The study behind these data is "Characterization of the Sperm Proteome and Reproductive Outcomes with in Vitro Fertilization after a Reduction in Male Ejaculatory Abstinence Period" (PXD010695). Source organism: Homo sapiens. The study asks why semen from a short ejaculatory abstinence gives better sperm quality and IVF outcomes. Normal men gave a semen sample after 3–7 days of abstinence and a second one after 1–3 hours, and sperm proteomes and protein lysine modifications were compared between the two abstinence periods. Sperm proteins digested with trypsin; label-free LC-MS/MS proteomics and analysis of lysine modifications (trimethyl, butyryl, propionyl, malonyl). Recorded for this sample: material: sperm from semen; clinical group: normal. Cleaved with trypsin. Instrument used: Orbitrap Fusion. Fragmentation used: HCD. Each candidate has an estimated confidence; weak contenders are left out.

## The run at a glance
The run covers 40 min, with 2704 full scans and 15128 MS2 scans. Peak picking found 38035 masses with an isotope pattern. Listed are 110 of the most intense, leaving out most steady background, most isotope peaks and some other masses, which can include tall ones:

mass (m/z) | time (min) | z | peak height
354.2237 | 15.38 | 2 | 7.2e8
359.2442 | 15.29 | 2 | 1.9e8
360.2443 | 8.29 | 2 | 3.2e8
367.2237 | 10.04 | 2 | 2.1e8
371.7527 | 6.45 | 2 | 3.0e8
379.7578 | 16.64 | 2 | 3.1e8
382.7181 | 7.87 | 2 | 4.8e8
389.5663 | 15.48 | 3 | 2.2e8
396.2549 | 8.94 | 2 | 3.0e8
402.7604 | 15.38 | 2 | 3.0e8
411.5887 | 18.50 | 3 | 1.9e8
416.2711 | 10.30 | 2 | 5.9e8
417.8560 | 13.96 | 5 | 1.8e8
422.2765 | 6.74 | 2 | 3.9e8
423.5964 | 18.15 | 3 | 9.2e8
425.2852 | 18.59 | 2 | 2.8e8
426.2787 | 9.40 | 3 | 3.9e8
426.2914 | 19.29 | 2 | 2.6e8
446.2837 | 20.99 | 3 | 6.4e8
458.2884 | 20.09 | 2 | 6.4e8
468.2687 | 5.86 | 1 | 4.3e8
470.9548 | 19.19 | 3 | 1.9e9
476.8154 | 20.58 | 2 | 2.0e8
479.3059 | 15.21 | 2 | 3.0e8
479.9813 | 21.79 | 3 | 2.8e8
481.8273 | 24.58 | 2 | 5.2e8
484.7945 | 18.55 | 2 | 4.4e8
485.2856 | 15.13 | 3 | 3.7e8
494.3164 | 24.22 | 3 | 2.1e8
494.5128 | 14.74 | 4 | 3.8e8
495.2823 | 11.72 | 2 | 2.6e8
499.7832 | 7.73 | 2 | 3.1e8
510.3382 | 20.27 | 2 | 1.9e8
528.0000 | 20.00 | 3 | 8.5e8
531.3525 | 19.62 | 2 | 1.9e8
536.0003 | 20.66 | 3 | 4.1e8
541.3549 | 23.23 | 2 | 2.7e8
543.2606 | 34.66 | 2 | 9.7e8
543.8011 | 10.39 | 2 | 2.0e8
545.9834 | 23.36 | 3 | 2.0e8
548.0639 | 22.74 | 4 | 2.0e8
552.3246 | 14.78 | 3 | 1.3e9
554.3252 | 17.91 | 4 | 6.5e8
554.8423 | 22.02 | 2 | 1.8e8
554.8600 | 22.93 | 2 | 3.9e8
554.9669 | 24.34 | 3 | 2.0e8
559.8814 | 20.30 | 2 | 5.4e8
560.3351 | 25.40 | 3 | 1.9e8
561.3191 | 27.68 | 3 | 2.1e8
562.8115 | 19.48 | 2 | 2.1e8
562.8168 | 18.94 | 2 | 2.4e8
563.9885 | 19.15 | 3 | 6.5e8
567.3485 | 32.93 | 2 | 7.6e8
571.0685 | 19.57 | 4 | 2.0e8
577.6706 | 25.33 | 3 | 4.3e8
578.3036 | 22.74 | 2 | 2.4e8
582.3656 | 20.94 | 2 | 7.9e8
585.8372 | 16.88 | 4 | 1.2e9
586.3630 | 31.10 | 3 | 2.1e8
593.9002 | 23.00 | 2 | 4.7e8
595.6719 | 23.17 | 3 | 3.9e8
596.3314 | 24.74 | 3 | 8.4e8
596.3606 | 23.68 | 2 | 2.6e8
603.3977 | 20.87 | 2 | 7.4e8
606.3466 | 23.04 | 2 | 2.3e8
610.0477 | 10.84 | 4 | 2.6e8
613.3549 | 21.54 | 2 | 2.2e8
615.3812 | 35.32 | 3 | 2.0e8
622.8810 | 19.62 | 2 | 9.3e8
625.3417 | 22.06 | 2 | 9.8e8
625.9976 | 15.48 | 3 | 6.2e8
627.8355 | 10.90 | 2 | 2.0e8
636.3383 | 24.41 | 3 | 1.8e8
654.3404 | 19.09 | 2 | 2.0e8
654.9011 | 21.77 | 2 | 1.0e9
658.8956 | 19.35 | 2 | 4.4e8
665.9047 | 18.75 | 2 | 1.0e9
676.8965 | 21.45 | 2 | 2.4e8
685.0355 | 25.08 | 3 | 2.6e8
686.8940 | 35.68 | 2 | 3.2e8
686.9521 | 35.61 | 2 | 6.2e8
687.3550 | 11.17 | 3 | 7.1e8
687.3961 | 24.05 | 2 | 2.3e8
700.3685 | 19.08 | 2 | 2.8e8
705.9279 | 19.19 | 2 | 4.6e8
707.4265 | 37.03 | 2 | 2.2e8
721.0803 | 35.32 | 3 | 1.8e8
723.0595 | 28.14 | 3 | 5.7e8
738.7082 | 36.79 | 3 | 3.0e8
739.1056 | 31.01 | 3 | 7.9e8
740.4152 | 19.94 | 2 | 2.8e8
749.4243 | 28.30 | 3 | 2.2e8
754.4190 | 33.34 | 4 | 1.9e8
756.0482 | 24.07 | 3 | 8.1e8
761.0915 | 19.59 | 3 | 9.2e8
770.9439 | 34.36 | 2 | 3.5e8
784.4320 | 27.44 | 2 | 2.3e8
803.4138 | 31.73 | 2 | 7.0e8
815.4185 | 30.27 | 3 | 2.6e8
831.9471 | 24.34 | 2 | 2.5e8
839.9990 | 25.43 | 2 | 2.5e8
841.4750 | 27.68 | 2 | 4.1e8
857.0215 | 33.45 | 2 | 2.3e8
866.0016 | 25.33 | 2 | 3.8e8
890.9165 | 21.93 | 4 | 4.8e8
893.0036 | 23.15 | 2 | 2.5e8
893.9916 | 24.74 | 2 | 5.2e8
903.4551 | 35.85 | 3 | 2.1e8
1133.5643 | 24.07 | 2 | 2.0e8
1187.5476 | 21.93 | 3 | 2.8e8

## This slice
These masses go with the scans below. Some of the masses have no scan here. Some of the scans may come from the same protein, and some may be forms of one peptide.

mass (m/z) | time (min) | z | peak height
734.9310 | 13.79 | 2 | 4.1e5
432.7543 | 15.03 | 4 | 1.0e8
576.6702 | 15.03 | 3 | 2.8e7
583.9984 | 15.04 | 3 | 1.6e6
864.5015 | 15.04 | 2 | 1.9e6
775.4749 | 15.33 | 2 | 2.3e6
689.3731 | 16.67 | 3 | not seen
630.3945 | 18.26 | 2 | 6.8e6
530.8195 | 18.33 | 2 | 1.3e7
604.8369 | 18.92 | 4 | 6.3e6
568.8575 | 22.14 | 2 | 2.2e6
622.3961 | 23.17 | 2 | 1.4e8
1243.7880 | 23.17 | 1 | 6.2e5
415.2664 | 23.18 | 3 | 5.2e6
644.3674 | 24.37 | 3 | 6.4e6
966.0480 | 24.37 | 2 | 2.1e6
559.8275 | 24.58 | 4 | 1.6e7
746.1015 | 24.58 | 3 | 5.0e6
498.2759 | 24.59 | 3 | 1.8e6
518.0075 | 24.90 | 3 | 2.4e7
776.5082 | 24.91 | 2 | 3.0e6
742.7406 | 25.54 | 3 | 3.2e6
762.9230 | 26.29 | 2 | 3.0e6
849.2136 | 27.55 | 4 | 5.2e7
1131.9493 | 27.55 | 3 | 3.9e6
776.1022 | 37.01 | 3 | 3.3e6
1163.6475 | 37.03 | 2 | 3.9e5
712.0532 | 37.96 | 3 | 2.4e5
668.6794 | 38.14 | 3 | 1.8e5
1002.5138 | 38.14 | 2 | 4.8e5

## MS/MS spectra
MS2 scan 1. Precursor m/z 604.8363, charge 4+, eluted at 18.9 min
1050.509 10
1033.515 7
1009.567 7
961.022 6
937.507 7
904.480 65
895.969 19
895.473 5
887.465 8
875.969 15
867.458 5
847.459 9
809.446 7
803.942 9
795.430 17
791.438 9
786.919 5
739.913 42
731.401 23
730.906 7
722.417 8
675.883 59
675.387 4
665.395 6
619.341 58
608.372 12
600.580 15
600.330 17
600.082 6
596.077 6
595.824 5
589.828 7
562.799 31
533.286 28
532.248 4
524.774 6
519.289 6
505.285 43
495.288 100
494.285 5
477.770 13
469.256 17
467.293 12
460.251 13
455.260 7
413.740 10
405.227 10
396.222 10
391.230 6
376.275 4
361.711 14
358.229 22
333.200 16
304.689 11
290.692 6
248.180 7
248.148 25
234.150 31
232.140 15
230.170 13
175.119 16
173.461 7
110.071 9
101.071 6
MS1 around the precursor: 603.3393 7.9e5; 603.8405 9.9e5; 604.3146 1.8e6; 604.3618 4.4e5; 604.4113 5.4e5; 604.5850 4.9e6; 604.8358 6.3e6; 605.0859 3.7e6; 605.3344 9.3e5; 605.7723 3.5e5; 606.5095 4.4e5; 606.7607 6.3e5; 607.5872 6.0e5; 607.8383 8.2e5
Candidate: no reliable match

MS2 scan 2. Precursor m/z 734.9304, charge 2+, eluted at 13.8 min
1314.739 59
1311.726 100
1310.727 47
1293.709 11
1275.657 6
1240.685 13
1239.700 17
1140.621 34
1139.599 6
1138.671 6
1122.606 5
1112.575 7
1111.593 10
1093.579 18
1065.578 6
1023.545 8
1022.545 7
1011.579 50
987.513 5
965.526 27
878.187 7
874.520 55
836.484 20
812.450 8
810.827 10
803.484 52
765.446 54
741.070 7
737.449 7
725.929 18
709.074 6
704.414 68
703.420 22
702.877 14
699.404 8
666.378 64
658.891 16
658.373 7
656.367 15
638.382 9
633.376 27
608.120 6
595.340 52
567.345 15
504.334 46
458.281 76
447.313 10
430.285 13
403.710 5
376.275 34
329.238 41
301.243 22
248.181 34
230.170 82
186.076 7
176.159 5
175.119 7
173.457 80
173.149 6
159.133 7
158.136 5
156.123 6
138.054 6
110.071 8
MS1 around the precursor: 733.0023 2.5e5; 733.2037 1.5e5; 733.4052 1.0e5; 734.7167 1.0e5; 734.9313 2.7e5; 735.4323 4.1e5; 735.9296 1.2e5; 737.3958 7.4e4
Candidate: [+229.1629]-VEHAVAEGAK[+229.1629]
ID confidence: almost certain
From: Serine/threonine-protein kinase N1 (PKN1, Q16512)
Matched peaks: 110.07 -> Imm-H, 230.17 -> tag ion, 301.24 -> a1, 329.24 -> b1, 376.28 -> y1, 430.29 -> a2, 447.31 -> y2, 458.28 -> b2, 504.33 -> y3, 567.35 -> a3, 595.34 -> b3, 633.38 -> y4, 638.38 -> a4, 666.38 -> b4, 704.41 -> y5, 725.93 -> precursor-H2O^2, 737.45 -> a5, 765.45 -> b5, 803.48 -> y6, 836.48 -> b6, 874.52 -> y7, 965.53 -> b7, 1011.58 -> y8, 1022.55 -> b8, 1023.55 -> b8 isotope, 1093.58 -> b9, 1122.61 -> y9-H2O, 1140.62 -> y9

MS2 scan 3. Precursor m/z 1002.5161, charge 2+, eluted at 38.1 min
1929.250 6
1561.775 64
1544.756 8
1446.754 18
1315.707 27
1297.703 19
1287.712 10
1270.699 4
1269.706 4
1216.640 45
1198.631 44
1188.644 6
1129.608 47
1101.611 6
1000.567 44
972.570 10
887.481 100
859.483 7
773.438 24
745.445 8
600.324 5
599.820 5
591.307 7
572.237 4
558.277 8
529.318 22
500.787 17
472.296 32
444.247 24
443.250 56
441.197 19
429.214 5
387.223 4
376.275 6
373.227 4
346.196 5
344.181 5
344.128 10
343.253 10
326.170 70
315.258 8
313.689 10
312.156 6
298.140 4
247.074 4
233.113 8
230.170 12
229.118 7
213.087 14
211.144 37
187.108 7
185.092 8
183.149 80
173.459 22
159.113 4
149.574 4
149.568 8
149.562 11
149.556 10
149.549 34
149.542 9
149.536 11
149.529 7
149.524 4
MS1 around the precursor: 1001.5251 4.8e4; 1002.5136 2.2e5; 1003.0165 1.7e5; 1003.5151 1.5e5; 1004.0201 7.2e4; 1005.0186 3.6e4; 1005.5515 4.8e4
Candidate: [+229.1629]-LEGPFNIESVMDPIDV
ID confidence: almost certain
From: Glypican-4 (GPC4, O75487) (or a close relative)
Matched peaks: 159.11 -> SV-CO internal, 183.15 -> PI-CO internal, 185.09 -> DP-CO internal, 187.11 -> SV internal, 211.14 -> PI internal, 213.09 -> DP internal, 229.12 -> ID internal, 230.17 -> tag ion, 233.11 -> y2, 247.07 -> MD internal, 315.26 -> a1, 326.17 -> DPI internal, 343.25 -> b1, 344.13 -> MDP internal, 346.20 -> y3, 441.20 -> DPID internal, 443.25 -> y4, 472.30 -> b2, 529.32 -> b3, 558.28 -> y5, 745.45 -> a5, 773.44 -> b5, 859.48 -> a6, 887.48 -> b6, 972.57 -> a7, 1000.57 -> b7, 1101.61 -> a8, 1129.61 -> b8, 1188.64 -> a9, 1198.63 -> b9-H2O, 1216.64 -> b9, 1287.71 -> a10, 1297.70 -> b10-H2O, 1315.71 -> b10, 1446.75 -> b11, 1544.76 -> b12-NH3, 1561.78 -> b12

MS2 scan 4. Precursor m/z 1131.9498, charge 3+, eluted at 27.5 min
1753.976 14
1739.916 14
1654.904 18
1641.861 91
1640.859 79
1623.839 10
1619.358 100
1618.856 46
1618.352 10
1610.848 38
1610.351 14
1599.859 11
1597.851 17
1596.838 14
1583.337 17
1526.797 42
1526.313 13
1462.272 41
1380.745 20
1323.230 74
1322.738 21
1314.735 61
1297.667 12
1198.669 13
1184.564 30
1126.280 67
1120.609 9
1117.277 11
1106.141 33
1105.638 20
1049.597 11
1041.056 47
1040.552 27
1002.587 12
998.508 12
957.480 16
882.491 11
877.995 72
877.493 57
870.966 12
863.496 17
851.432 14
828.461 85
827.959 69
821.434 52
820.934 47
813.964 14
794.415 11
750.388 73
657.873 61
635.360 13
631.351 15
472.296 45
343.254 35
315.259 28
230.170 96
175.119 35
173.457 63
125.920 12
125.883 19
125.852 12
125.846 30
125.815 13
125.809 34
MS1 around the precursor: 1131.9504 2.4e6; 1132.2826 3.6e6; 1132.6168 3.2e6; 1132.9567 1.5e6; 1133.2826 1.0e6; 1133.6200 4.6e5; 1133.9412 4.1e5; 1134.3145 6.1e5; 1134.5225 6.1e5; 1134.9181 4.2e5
Candidate: [+229.1629]-IEYDTFGELK[+229.1629]VPNDK[+229.1629]YYGAQTVR
ID confidence: almost certain
From: Fumarate hydratase, mitochondrial (FH, P07954)
Matched peaks: 175.12 -> y1, 230.17 -> tag ion, 315.26 -> a1, 343.25 -> b1, 472.30 -> b2, 631.35 -> y6, 635.36 -> b3, 657.87 -> y9^2, 750.39 -> b4, 794.42 -> y7, 820.93 -> y12^2, 821.43 -> y12^2 isotope, 827.96 -> b10^2, 828.46 -> b10^2 isotope, 851.43 -> b5, 877.49 -> b11^2, 878.00 -> b11^2 isotope, 957.48 -> y8, 998.51 -> b6, 1040.55 -> b14^2, 1041.06 -> b14^2 isotope, 1105.64 -> y15^2, 1106.14 -> y15^2 isotope, 1126.28 -> precursor-NH3^3, 1184.56 -> b8, 1198.67 -> y17^2, 1314.74 -> y9, 1322.74 -> y19^2, 1610.35 -> b22^2, 1610.85 -> b22^2 isotope, 1623.84 -> y12-NH3, 1640.86 -> y12, 1641.86 -> y12 isotope, 1654.90 -> b10, 1739.92 -> y13, 1753.98 -> b11

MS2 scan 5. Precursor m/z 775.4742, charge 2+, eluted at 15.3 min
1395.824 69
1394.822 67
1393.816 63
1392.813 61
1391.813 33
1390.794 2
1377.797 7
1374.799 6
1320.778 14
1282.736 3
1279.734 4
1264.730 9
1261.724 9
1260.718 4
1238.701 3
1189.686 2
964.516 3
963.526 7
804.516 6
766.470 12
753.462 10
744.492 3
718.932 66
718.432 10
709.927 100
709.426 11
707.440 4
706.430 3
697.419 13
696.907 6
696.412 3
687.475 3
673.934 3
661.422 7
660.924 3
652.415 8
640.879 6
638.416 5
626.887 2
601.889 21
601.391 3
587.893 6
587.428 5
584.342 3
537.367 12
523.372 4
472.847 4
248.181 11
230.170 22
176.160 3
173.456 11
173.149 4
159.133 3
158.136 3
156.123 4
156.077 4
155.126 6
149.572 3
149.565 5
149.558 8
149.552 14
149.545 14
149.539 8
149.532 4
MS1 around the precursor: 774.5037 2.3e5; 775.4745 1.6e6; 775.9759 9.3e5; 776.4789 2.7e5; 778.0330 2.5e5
Candidate: unidentified

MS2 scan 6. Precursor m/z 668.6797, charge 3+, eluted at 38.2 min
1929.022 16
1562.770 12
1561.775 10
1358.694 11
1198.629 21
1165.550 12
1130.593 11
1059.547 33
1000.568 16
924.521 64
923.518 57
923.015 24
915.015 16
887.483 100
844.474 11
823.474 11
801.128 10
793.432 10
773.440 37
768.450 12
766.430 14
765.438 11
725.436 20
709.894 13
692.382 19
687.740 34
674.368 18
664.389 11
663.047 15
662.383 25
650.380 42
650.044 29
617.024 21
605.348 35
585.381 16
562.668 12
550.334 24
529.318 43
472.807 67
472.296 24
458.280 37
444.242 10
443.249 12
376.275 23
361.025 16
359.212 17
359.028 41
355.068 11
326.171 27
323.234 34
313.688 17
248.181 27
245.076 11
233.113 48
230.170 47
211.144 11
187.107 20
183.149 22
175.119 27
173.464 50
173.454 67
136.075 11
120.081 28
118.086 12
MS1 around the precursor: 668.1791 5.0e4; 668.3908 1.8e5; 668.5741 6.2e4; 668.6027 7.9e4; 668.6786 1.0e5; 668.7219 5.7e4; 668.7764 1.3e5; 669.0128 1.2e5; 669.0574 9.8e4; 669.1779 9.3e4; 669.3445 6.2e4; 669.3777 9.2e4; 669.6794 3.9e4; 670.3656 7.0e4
Same neutral mass as scan 3, in a different charge state and at about the same time. Recurring here: scan 3's b2, b3, b5, b6, b7, b12, y2 and y4.
Candidate: [+229.1629]-LEGPFNIESVMDPIDV
ID confidence: almost certain
From: Glypican-4 (GPC4, O75487) (or a close relative)
Matched peaks: 118.09 -> y1, 120.08 -> Imm-F, 230.17 -> tag ion, 233.11 -> y2, 326.17 -> DPI internal, 443.25 -> y4, 472.30 -> b2, 529.32 -> b3, 773.44 -> b5, 887.48 -> b6, 1000.57 -> b7, 1198.63 -> b9-H2O, 1561.78 -> b12, 1562.77 -> b12 isotope

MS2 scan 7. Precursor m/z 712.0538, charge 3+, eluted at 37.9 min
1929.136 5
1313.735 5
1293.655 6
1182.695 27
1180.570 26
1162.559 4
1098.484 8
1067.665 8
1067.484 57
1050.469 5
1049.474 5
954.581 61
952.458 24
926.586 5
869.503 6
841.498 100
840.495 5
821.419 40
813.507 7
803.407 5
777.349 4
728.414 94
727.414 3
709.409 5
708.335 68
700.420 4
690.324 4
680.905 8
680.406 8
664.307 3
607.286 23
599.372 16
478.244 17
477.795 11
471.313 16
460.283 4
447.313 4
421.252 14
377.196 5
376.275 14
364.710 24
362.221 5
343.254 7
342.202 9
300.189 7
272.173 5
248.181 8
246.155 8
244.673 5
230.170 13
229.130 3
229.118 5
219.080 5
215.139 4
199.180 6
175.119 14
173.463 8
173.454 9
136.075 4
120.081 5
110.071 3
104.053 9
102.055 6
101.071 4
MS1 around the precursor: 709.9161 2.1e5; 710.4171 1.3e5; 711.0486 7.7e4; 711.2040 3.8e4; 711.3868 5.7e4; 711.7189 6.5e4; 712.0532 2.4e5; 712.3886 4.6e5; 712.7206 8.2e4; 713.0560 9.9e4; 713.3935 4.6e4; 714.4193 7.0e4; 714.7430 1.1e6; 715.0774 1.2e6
Candidate: [+229.1629]-LQQELLIDMLTETMAR
ID confidence: almost certain
From: Sperm annulus positionning complex subunit Chibby3 (CBY3, A6NI87)
Matched peaks: 101.07 -> Imm-Q, 102.06 -> Imm-E, 104.05 -> Imm-M, 175.12 -> y1, 215.14 -> LT internal, 229.12 -> ID internal, 229.13 -> y2-NH3, 230.17 -> tag ion, 246.16 -> y2, 342.20 -> LID internal, 343.25 -> b1, 377.20 -> y3, 471.31 -> b2, 478.24 -> y4, 599.37 -> b3, 607.29 -> y5, 690.32 -> y6-H2O, 700.42 -> a4, 708.34 -> y6, 728.41 -> b4, 803.41 -> y7-H2O, 813.51 -> a5, 821.42 -> y7, 841.50 -> b5, 926.59 -> a6, 952.46 -> y8, 954.58 -> b6, 1049.47 -> y9-H2O, 1050.47 -> y9-NH3, 1067.48 -> y9, 1067.67 -> b7, 1162.56 -> y10-H2O, 1180.57 -> y10, 1182.70 -> b8, 1293.66 -> y11, 1313.74 -> b9

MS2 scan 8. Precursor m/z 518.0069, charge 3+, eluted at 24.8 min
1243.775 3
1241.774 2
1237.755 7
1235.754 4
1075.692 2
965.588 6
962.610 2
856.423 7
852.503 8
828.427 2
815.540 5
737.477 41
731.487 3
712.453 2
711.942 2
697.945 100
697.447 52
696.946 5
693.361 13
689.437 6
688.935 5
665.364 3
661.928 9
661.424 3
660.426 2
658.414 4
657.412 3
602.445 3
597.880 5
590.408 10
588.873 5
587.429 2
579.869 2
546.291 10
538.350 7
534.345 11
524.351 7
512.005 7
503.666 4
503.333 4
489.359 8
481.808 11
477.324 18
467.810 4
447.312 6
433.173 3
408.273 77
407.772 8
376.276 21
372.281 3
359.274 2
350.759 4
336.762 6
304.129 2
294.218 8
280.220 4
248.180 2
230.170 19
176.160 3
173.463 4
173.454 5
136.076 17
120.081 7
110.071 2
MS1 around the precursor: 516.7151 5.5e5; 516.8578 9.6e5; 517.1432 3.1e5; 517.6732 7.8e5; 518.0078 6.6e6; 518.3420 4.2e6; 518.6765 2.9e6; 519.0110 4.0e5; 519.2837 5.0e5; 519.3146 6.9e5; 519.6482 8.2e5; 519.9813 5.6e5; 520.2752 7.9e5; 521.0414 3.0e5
Candidate: [+229.1629]-K[+229.1629]IDFLTK[+229.1629]
ID confidence: almost certain
From: Prefoldin subunit 5 (PFDN5, Q99471)
Matched peaks: 120.08 -> Imm-F, 230.17 -> tag ion, 294.22 -> b1^2, 350.76 -> b2^2, 376.28 -> y1, 408.27 -> b3^2, 477.32 -> y2, 481.81 -> b4^2, 512.01 -> precursor-H2O^3, 538.35 -> b5^2, 579.87 -> b6-H2O^2, 587.43 -> b1, 588.87 -> b6^2, 590.41 -> y3, 737.48 -> y4, 815.54 -> b3, 852.50 -> y5, 962.61 -> b4, 965.59 -> y6, 1075.69 -> b5

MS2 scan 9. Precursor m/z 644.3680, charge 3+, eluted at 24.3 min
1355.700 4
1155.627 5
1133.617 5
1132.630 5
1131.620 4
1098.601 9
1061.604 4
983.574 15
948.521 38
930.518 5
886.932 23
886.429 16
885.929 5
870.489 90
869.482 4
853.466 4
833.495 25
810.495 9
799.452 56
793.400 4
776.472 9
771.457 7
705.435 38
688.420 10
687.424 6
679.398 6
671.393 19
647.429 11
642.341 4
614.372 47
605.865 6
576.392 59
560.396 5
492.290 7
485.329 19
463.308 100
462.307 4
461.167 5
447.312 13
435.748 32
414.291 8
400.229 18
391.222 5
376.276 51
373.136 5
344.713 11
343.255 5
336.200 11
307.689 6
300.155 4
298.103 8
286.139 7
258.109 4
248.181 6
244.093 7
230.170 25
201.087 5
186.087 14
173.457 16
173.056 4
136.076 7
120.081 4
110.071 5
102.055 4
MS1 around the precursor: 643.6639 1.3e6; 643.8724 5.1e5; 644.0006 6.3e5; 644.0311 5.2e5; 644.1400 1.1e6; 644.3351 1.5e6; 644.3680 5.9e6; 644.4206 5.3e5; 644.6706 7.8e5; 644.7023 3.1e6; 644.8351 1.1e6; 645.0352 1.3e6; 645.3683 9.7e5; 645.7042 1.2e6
Candidate: [+229.1629]-LAAEGQAIDGAELSK[+229.1629]
ID confidence: almost certain
From: WD repeat-containing protein 37 (WDR37, Q9Y2I8)
Matched peaks: 102.06 -> Imm-E, 173.06 -> DG internal, 186.09 -> GQ internal, 201.09 -> AE internal, 230.17 -> tag ion, 244.09 -> DGA internal, 258.11 -> AEG internal, 286.14 -> IDG internal, 300.16 -> AID internal, 343.26 -> b1, 373.14 -> DGAE internal, 376.28 -> y1, 414.29 -> b2, 463.31 -> y2, 485.33 -> b3, 576.39 -> y3, 614.37 -> b4, 671.39 -> b5, 687.42 -> y4-H2O, 705.44 -> y4, 771.46 -> a6, 776.47 -> y5, 799.45 -> b6, 833.50 -> y6, 853.47 -> b7-NH3, 870.49 -> b7, 930.52 -> y7-H2O, 948.52 -> y7, 983.57 -> b8, 1061.60 -> y8, 1098.60 -> b9, 1155.63 -> b10, 1355.70 -> b12

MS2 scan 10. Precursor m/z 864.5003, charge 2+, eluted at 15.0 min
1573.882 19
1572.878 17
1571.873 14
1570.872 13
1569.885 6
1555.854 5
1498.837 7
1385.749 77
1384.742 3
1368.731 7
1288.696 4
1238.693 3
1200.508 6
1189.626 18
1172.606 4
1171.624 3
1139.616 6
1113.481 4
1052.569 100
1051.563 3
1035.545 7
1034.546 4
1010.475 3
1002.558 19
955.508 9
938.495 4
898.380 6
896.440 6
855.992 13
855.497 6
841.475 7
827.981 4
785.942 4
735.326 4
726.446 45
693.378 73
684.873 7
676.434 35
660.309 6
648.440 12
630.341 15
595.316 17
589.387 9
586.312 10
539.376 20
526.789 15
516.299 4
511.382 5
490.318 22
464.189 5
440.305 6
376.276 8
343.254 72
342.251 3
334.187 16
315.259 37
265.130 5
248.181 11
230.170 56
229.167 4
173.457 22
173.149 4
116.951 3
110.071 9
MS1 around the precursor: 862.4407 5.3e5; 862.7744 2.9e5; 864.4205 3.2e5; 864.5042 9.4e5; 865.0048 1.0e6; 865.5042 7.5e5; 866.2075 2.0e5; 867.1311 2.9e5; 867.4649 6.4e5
Candidate: [+229.1629]-IPVHPNDHVNK[+229.1629]
ID confidence: almost certain
From: Fumarate hydratase, mitochondrial (FH, P07954)
Matched peaks: 110.07 -> Imm-H, 230.17 -> tag ion, 315.26 -> a1, 334.19 -> PVH internal, 343.25 -> b1, 376.28 -> y1, 440.31 -> b2, 464.19 -> HPND internal, 490.32 -> y2, 511.38 -> a3, 526.79 -> y7^2, 539.38 -> b3, 586.31 -> y8-H2O^2, 589.39 -> y3, 595.32 -> y8^2, 648.44 -> a4, 660.31 -> PVHPND internal, 676.43 -> b4, 693.38 -> y10^2, 726.45 -> y4, 841.48 -> y5, 855.50 -> precursor-H2O^2, 855.99 -> precursor-NH3^2, 938.50 -> y6-NH3, 955.51 -> y6, 1002.56 -> b7, 1035.55 -> y7-NH3, 1052.57 -> y7, 1139.62 -> b8, 1171.62 -> y8-H2O, 1172.61 -> y8-NH3, 1189.63 -> y8, 1238.69 -> b9, 1288.70 -> y9, 1368.73 -> y10-NH3, 1385.75 -> y10

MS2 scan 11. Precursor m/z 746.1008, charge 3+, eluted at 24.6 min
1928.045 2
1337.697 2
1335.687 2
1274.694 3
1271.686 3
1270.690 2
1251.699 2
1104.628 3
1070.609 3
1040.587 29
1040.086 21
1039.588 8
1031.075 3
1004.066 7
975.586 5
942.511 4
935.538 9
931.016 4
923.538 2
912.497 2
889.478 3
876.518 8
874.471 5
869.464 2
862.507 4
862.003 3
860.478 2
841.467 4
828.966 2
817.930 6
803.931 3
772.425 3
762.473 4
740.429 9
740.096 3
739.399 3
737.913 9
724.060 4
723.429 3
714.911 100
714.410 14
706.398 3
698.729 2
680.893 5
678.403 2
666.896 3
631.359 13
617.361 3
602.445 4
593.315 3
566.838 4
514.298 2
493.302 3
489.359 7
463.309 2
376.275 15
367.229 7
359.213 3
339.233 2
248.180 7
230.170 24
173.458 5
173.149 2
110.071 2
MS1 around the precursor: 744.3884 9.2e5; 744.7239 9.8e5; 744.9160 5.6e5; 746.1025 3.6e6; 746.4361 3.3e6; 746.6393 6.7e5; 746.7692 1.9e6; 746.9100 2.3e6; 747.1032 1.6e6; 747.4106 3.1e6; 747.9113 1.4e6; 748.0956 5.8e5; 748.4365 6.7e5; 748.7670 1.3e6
Candidate: [+229.1629]-HFNK[+229.1629]FEVNC[+57.0215]LIK[+229.1629]
ID confidence: almost certain
From: Calaxin (CLXN, Q9HAE3)
Matched peaks: 110.07 -> Imm-H, 230.17 -> tag ion, 339.23 -> a1, 367.23 -> b1, 376.28 -> y1, 489.36 -> y2, 493.30 -> b4^2, 514.30 -> b2, 566.84 -> b5^2, 602.45 -> y3, 631.36 -> b6^2, 680.89 -> b7^2, 737.91 -> b8^2, 740.10 -> precursor-H2O^3, 740.43 -> precursor-NH3^3, 762.47 -> y4, 817.93 -> b9^2, 862.00 -> y10^2, 862.51 -> y10^2 isotope, 874.47 -> b10^2, 876.52 -> y5, 931.02 -> b11^2, 935.54 -> y11^2, 975.59 -> y6, 1104.63 -> y7, 1251.70 -> y8

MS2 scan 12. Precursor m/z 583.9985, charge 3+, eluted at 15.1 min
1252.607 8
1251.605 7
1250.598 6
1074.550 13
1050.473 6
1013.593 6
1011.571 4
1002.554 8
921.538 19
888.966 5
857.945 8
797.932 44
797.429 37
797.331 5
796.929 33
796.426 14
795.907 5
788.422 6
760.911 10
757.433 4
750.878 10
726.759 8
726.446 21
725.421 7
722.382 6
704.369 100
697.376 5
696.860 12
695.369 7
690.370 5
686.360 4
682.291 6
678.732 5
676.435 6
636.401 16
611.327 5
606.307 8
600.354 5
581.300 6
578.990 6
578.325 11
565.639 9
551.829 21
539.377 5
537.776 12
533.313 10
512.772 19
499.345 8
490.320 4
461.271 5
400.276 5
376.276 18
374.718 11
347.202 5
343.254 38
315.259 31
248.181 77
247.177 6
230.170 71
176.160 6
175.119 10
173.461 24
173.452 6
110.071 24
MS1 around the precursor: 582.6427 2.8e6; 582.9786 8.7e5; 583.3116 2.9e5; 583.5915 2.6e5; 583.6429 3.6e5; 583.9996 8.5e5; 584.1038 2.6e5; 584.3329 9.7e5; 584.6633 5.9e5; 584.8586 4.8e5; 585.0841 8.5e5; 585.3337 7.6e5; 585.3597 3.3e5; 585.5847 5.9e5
Relative to scan 10, this peptide measures about 21.99 Da heavier. Shared peaks include scan 10's b1, b3, b4, y1, y2 and y4. Shifted by that mass, divided by the ion's charge: scan 10's y7 to 1074.55, y7^2 to 537.78, y8^2 to 606.31, y10^2 to 704.37.
Candidate: [+229.1629]-IPVHPNDHVNK[+229.1629], carrying a sodium ion in place of a proton (+21.982 Da) at an undetermined site
ID confidence: highly likely
From: Fumarate hydratase, mitochondrial (FH, P07954)
Matched peaks: 110.07 -> Imm-H, 230.17 -> tag ion, 315.26 -> a1, 343.25 -> b1, 376.28 -> y1, 490.32 -> y2, 512.77 -> b7^2, 537.78 -> y7^2, 539.38 -> b3, 578.33 -> precursor-NH3^3, 581.30 -> b8^2, 606.31 -> y8^2, 676.44 -> b4, 682.29 -> PVHPND[+21.9819] internal, 695.37 -> y10-H2O^2, 704.37 -> y10^2, 726.45 -> y4, 1074.55 -> y7

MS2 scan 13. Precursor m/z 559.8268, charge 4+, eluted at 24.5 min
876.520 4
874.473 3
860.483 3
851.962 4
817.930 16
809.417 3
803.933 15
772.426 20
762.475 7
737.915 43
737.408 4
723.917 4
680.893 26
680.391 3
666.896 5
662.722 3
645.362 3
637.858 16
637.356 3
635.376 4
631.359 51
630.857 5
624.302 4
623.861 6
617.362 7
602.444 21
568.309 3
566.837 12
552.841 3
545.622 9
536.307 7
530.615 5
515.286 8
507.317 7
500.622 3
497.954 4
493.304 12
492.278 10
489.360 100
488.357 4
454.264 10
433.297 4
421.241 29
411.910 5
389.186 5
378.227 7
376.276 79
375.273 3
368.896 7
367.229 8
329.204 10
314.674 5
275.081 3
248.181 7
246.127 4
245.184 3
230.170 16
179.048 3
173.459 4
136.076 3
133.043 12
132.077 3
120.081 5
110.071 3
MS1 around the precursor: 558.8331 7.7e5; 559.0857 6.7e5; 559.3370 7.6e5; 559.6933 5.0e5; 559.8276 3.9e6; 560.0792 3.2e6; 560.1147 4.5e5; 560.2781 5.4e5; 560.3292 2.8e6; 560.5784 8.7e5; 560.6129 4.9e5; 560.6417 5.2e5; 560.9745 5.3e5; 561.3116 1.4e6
Same neutral mass as scan 11, in a different charge state and at about the same time. The peaks in common include that scan's b8^2, b9^2, b10^2, y1, y2, y3, y4 and y5.
Candidate: [+229.1629]-HFNK[+229.1629]FEVNC[+57.0215]LIK[+229.1629]
ID confidence: almost certain
From: Calaxin (CLXN, Q9HAE3)
Matched peaks: 110.07 -> Imm-H, 120.08 -> Imm-F, 133.04 -> Imm-C(cam), 230.17 -> tag ion, 245.18 -> y2^2, 275.08 -> NC[+57.0215] internal, 314.67 -> b3^2, 329.20 -> b4^3, 367.23 -> b1, 376.28 -> y1, 378.23 -> b5^3, 421.24 -> b6^3, 454.26 -> b7^3, 489.36 -> y2, 492.28 -> b8^3, 493.30 -> b4^2, 545.62 -> b9^3, 566.84 -> b5^2, 602.44 -> y3, 631.36 -> b6^2, 680.89 -> b7^2, 737.92 -> b8^2, 762.48 -> y4, 809.42 -> b9-NH3^2, 817.93 -> b9^2, 874.47 -> b10^2, 876.52 -> y5

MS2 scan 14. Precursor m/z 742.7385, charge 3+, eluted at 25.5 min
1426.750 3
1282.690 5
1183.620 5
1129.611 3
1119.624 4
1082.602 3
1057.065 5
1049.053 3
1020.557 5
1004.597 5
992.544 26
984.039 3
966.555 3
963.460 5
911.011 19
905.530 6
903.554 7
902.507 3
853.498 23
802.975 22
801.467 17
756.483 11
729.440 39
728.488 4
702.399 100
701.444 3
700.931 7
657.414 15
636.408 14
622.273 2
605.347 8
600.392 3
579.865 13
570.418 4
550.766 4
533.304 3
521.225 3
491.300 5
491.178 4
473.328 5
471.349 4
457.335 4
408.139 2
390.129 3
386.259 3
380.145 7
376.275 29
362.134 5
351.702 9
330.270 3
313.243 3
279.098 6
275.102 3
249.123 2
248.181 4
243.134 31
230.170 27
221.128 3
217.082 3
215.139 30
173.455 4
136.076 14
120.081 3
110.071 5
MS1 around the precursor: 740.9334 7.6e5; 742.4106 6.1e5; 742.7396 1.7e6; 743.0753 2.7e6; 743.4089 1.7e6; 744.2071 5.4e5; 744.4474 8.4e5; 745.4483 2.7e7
Candidate: IEYDTFGELK[+229.1629]VPNDK[+229.1629]
ID confidence: almost certain
From: Fumarate hydratase, mitochondrial (FH, P07954)
Matched peaks: 120.08 -> Imm-F, 136.08 -> Imm-Y, 215.14 -> a2, 217.08 -> DT internal, 221.13 -> TF-CO internal, 230.17 -> tag ion, 243.13 -> b2, 249.12 -> TF internal, 279.10 -> YD internal, 351.70 -> y4^2, 362.13 -> YDT-H2O internal, 376.28 -> y1, 380.15 -> YDT internal, 390.13 -> EYD-H2O internal, 408.14 -> EYD internal, 457.34 -> K[+229.1629]V internal, 471.35 -> LK[+229.1629] internal, 491.30 -> y2, 521.23 -> b4, 570.42 -> LK[+229.1629]V internal, 579.87 -> y6^2, 600.39 -> ELK[+229.1629] internal, 605.35 -> y3, 622.27 -> b5, 636.41 -> y7^2, 657.41 -> GELK[+229.1629] internal, 700.93 -> y8^2, 702.40 -> y4, 729.44 -> y9^2, 801.47 -> y5, 802.98 -> y10^2, 853.50 -> y11^2, 911.01 -> y12^2, 984.04 -> y13-NH3^2, 992.54 -> y13^2, 1057.07 -> y14^2

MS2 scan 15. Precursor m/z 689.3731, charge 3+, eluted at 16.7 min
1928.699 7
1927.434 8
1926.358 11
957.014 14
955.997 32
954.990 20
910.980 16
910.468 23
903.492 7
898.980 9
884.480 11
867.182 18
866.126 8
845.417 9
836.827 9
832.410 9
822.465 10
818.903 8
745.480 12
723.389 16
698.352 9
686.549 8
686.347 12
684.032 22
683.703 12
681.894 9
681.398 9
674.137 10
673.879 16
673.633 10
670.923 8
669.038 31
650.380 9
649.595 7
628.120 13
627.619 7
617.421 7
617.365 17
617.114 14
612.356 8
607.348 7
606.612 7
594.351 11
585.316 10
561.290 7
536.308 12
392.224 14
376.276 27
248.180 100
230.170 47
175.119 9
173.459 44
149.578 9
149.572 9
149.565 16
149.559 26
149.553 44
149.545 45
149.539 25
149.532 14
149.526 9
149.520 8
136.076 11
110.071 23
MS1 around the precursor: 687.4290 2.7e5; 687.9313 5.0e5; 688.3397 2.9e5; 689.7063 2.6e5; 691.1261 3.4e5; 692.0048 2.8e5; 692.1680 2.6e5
Candidate: [+229.1629]-AMEHFPNHQQLQK[+229.1629]
ID confidence: more likely than not
From: Protein zyg-11 homolog B (ZYG11B, Q9C0D3), if the peptide is right
Matched peaks: 110.07 -> Imm-H, 230.17 -> tag ion, 376.28 -> y1, 561.29 -> b3, 617.42 -> y3, 683.70 -> precursor-NH3^3, 684.03 -> precursor-NH3^3 isotope, 698.35 -> b4, 745.48 -> y4, 845.42 -> b5

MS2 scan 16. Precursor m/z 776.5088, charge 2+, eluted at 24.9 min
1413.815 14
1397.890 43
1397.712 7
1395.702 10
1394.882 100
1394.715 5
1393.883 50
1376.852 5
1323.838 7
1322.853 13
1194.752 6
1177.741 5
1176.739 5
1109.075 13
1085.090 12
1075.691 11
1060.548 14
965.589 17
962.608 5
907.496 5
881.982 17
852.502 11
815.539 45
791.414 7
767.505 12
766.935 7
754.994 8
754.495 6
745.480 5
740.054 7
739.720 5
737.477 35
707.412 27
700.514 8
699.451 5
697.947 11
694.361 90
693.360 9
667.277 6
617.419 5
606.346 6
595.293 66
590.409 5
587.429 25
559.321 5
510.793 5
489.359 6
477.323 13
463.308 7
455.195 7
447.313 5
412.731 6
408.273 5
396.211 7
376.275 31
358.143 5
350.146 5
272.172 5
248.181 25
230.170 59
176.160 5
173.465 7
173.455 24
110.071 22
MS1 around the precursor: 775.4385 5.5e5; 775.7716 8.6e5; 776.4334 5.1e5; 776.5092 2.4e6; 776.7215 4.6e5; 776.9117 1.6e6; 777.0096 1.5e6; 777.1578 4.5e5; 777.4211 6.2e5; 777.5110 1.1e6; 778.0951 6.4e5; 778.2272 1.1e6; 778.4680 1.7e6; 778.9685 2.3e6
Same neutral mass as scan 8, in a different charge state and at about the same time. Recurring here: that scan's b4, b5, y1, y2, y3, y4, y5 and y6.
Candidate: [+229.1629]-K[+229.1629]IDFLTK[+229.1629]
ID confidence: almost certain
From: Prefoldin subunit 5 (PFDN5, Q99471)
Matched peaks: 230.17 -> tag ion, 376.28 -> y1, 477.32 -> y2, 587.43 -> b1, 590.41 -> y3, 700.51 -> b2, 737.48 -> y4, 767.51 -> precursor-H2O^2, 815.54 -> b3, 852.50 -> y5, 962.61 -> b4, 965.59 -> y6, 1075.69 -> b5, 1176.74 -> b6, 1177.74 -> b6 isotope

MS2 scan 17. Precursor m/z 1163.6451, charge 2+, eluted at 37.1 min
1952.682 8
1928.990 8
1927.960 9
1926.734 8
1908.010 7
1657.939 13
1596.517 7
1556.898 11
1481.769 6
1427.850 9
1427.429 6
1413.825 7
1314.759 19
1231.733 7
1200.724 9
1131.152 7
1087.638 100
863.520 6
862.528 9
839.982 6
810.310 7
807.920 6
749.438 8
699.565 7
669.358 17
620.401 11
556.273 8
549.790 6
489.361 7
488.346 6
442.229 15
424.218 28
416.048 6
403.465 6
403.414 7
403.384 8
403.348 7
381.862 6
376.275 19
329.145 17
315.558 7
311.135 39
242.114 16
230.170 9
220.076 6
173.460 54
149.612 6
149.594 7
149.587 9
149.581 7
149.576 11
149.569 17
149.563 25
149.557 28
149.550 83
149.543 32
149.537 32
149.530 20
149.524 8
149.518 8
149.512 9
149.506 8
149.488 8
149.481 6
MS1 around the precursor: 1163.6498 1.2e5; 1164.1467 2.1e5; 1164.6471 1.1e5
Candidate: [+42.0106]-AQSINITELNLPQLEMLK[+229.1629]
ID confidence: almost certain
From: Prefoldin subunit 5 (PFDN5, Q99471)
Matched peaks: 230.17 -> tag ion, 242.11 -> b2, 311.14 -> b3-H2O, 329.15 -> b3, 376.28 -> y1, 424.22 -> b4-H2O, 442.23 -> b4, 489.36 -> y2, 556.27 -> b5, 620.40 -> y3, 669.36 -> b6, 749.44 -> y4, 862.53 -> y5, 1087.64 -> y7, 1200.72 -> y8, 1314.76 -> y9, 1427.85 -> y10, 1556.90 -> y11, 1657.94 -> y12

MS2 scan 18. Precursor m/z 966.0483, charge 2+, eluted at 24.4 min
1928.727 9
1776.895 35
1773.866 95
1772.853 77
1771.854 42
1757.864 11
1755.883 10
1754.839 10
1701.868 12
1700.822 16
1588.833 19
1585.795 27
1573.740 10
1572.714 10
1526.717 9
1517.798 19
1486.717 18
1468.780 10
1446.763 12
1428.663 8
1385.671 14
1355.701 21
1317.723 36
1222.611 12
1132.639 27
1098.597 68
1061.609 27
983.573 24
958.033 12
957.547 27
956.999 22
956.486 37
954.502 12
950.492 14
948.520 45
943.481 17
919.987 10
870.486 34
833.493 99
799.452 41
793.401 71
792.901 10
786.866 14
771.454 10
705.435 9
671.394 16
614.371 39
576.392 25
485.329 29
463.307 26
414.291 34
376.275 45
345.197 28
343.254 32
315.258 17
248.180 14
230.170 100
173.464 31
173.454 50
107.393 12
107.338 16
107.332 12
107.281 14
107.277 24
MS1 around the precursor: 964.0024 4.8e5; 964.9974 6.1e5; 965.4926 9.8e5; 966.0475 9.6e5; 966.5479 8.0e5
The same neutral mass as scan 9, in a different charge state and at about the same time. The peaks in common include that scan's b12, y1, y2, y3, y4, y6, y7 and y8.
Candidate: [+229.1629]-LAAEGQAIDGAELSK[+229.1629]
ID confidence: almost certain
From: WD repeat-containing protein 37 (WDR37, Q9Y2I8)
Matched peaks: 230.17 -> tag ion, 315.26 -> a1, 343.25 -> b1, 376.28 -> y1, 414.29 -> b2, 463.31 -> y2, 485.33 -> b3, 576.39 -> y3, 614.37 -> b4, 671.39 -> b5, 705.44 -> y4, 771.45 -> a6, 799.45 -> b6, 833.49 -> y6, 870.49 -> b7, 948.52 -> y7, 983.57 -> b8, 1061.61 -> y8, 1098.60 -> b9, 1132.64 -> y9, 1317.72 -> y11, 1355.70 -> b12, 1446.76 -> y12, 1468.78 -> b13, 1517.80 -> y13, 1588.83 -> y14

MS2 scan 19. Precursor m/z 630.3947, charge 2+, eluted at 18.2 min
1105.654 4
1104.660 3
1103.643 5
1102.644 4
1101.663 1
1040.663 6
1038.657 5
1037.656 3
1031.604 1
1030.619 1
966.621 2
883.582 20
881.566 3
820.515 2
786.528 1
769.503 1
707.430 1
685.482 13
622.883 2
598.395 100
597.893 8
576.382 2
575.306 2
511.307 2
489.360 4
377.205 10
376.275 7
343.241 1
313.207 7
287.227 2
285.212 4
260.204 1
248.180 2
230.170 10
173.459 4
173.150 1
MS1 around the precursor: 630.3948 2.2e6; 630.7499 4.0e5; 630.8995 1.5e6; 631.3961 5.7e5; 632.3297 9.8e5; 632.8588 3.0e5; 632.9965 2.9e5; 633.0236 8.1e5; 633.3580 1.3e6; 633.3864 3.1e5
Candidate: [+229.1629]-M[+15.9949]PTPVIK[+229.1629]
ID confidence: almost certain
From: Fumarate hydratase, mitochondrial (FH, P07954)
Matched peaks: 230.17 -> tag ion, 343.24 -> y4^2, 376.28 -> y1, 377.21 -> b1, 489.36 -> y2, 511.31 -> b3-CH4SO, 575.31 -> b3, 598.40 -> precursor-CH4SO^2, 685.48 -> y4, 707.43 -> b5-CH4SO, 769.50 -> y5-NH3, 786.53 -> y5, 820.52 -> b6-CH4SO, 883.58 -> y6

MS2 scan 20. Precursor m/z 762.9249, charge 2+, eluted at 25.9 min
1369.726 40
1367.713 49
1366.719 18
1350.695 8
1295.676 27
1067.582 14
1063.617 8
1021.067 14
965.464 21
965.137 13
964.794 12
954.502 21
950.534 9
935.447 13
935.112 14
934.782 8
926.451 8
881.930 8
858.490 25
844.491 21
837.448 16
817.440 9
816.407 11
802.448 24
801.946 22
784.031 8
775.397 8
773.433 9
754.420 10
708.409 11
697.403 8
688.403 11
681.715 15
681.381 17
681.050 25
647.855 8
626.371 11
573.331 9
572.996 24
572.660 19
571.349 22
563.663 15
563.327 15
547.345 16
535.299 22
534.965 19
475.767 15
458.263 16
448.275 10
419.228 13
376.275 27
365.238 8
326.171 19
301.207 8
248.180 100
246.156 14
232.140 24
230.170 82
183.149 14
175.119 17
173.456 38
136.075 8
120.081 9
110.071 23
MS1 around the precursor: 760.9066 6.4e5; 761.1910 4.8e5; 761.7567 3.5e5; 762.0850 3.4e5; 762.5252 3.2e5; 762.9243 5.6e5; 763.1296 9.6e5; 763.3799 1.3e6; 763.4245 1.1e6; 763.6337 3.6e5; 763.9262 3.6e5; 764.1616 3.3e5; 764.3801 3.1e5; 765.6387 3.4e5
Candidate: no confident match

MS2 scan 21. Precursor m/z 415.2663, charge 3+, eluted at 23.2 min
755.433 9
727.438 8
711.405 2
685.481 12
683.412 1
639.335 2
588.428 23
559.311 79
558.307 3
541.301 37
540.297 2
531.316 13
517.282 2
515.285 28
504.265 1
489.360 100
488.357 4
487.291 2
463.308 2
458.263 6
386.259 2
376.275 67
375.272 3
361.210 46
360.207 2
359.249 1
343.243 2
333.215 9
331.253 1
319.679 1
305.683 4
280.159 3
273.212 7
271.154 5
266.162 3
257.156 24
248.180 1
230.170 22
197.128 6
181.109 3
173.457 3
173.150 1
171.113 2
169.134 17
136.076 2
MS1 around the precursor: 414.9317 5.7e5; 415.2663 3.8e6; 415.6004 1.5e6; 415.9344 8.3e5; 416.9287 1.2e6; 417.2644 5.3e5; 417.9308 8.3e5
Against scan 19, the neutral mass is about 16.00 Da lighter. The peaks in common include scan 19's y1, y2, y4 and y4^2. Shifted by that mass: scan 19's b1 to 361.21, b3 to 559.31.
Candidate: [+229.1629]-MPTPVIK[+229.1629]
ID confidence: almost certain
From: Fumarate hydratase, mitochondrial (FH, P07954)
Matched peaks: 169.13 -> PV-CO internal, 197.13 -> PV internal, 230.17 -> tag ion, 333.22 -> a1, 343.24 -> y4^2, 359.25 -> y1-NH3, 361.21 -> b1, 376.28 -> y1, 458.26 -> b2, 489.36 -> y2, 531.32 -> a3, 541.30 -> b3-H2O, 559.31 -> b3, 588.43 -> y3, 685.48 -> y4, 727.44 -> a5, 755.43 -> b5

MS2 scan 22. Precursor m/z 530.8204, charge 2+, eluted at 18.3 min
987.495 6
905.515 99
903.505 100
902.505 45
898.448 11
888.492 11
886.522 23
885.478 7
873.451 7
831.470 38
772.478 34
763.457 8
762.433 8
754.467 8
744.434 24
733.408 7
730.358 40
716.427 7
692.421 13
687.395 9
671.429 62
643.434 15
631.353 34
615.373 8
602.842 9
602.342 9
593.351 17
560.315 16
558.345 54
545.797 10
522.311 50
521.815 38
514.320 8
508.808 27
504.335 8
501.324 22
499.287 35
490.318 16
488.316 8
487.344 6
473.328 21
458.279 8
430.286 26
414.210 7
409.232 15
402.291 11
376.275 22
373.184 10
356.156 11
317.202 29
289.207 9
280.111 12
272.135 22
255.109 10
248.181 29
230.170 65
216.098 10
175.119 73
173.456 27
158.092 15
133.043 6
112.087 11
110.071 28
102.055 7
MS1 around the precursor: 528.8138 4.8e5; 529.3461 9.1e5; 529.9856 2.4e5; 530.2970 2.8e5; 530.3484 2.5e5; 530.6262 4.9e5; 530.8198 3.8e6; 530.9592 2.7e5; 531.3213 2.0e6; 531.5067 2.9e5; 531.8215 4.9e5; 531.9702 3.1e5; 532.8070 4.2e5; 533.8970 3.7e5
Candidate: [+229.1629]-SIAGLTNR
ID confidence: almost certain
From: Uncharacterized protein C10orf120 (C10orf120, Q5SQS8)
Matched peaks: 112.09 -> Imm-R-NH3, 158.09 -> y1-NH3, 175.12 -> y1, 216.10 -> TN internal, 230.17 -> tag ion, 272.14 -> y2-NH3, 289.21 -> a1, 317.20 -> b1, 373.18 -> y3-NH3, 402.29 -> a2, 430.29 -> b2, 473.33 -> a3, 501.32 -> b3, 521.82 -> precursor-H2O^2, 522.31 -> precursor-NH3^2, 558.35 -> b4, 560.32 -> y5, 631.35 -> y6, 643.43 -> a5, 671.43 -> b5, 744.43 -> y7, 754.47 -> b6-H2O, 772.48 -> b6, 886.52 -> b7

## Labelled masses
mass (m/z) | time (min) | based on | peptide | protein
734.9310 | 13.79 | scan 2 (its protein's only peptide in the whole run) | [+229.1629]-VEHAVAEGAK[+229.1629] | PKN1 (rests on one peptide)
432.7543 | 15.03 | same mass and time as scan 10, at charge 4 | [+229.1629]-IPVHPNDHVNK[+229.1629] | FH
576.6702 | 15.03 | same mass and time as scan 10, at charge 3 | [+229.1629]-IPVHPNDHVNK[+229.1629] | FH
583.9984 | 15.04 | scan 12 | [+229.1629]-IPVHPNDHVNK[+229.1629] with a sodium ion in place of a proton (+21.982 Da) (unlocalised) | FH
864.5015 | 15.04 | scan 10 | [+229.1629]-IPVHPNDHVNK[+229.1629] | FH
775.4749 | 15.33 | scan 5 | unknown | -
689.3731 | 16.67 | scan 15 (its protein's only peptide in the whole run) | [+229.1629]-AMEHFPNHQQLQK[+229.1629] (uncertain) | ZYG11B, if the peptide is right (rests on one peptide)
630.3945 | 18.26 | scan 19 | [+229.1629]-M[+15.9949]PTPVIK[+229.1629] | FH
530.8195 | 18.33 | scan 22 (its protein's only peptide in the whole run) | [+229.1629]-SIAGLTNR | C10orf120 (rests on one peptide)
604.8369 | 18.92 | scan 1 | unknown | -
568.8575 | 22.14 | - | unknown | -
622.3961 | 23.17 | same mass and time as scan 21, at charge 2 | [+229.1629]-MPTPVIK[+229.1629] | FH
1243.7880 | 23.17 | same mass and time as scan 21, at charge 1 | [+229.1629]-MPTPVIK[+229.1629] | FH
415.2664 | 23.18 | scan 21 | [+229.1629]-MPTPVIK[+229.1629] | FH
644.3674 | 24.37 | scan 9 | [+229.1629]-LAAEGQAIDGAELSK[+229.1629] | WDR37
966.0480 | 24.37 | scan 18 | [+229.1629]-LAAEGQAIDGAELSK[+229.1629] | WDR37
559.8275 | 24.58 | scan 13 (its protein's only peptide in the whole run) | [+229.1629]-HFNK[+229.1629]FEVNC[+57.0215]LIK[+229.1629] | CLXN (rests on one peptide)
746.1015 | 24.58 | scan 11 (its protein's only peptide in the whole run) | [+229.1629]-HFNK[+229.1629]FEVNC[+57.0215]LIK[+229.1629] | CLXN (rests on one peptide)
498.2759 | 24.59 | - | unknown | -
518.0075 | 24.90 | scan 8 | [+229.1629]-K[+229.1629]IDFLTK[+229.1629] | PFDN5
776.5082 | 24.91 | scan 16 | [+229.1629]-K[+229.1629]IDFLTK[+229.1629] | PFDN5
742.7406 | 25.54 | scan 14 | IEYDTFGELK[+229.1629]VPNDK[+229.1629] | FH
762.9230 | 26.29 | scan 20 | unknown | -
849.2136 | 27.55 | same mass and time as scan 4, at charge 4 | [+229.1629]-IEYDTFGELK[+229.1629]VPNDK[+229.1629]YYGAQTVR | FH
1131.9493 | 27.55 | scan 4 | [+229.1629]-IEYDTFGELK[+229.1629]VPNDK[+229.1629]YYGAQTVR | FH
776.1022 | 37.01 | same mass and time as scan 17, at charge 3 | [+42.0106]-AQSINITELNLPQLEMLK[+229.1629] | PFDN5
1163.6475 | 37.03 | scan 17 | [+42.0106]-AQSINITELNLPQLEMLK[+229.1629] | PFDN5
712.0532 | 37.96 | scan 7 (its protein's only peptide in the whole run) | [+229.1629]-LQQELLIDMLTETMAR | CBY3 (rests on one peptide)
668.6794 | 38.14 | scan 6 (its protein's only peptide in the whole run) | [+229.1629]-LEGPFNIESVMDPIDV | GPC4 (or a close relative) (rests on one peptide)
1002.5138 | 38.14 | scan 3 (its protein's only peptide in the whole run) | [+229.1629]-LEGPFNIESVMDPIDV | GPC4 (or a close relative) (rests on one peptide)

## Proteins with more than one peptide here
- Scans 4, 10, 12, 14, 19 and 21: 4 peptides of Fumarate hydratase, mitochondrial (FH, P07954). These scans cover residues 52-74, 88-94 and 173-183 of its 510 residues.
- Scans 8, 16 and 17: 2 peptides of Prefoldin subunit 5 (PFDN5, Q99471). These scans cover residues 2-19 and 106-112 of its 154 residues.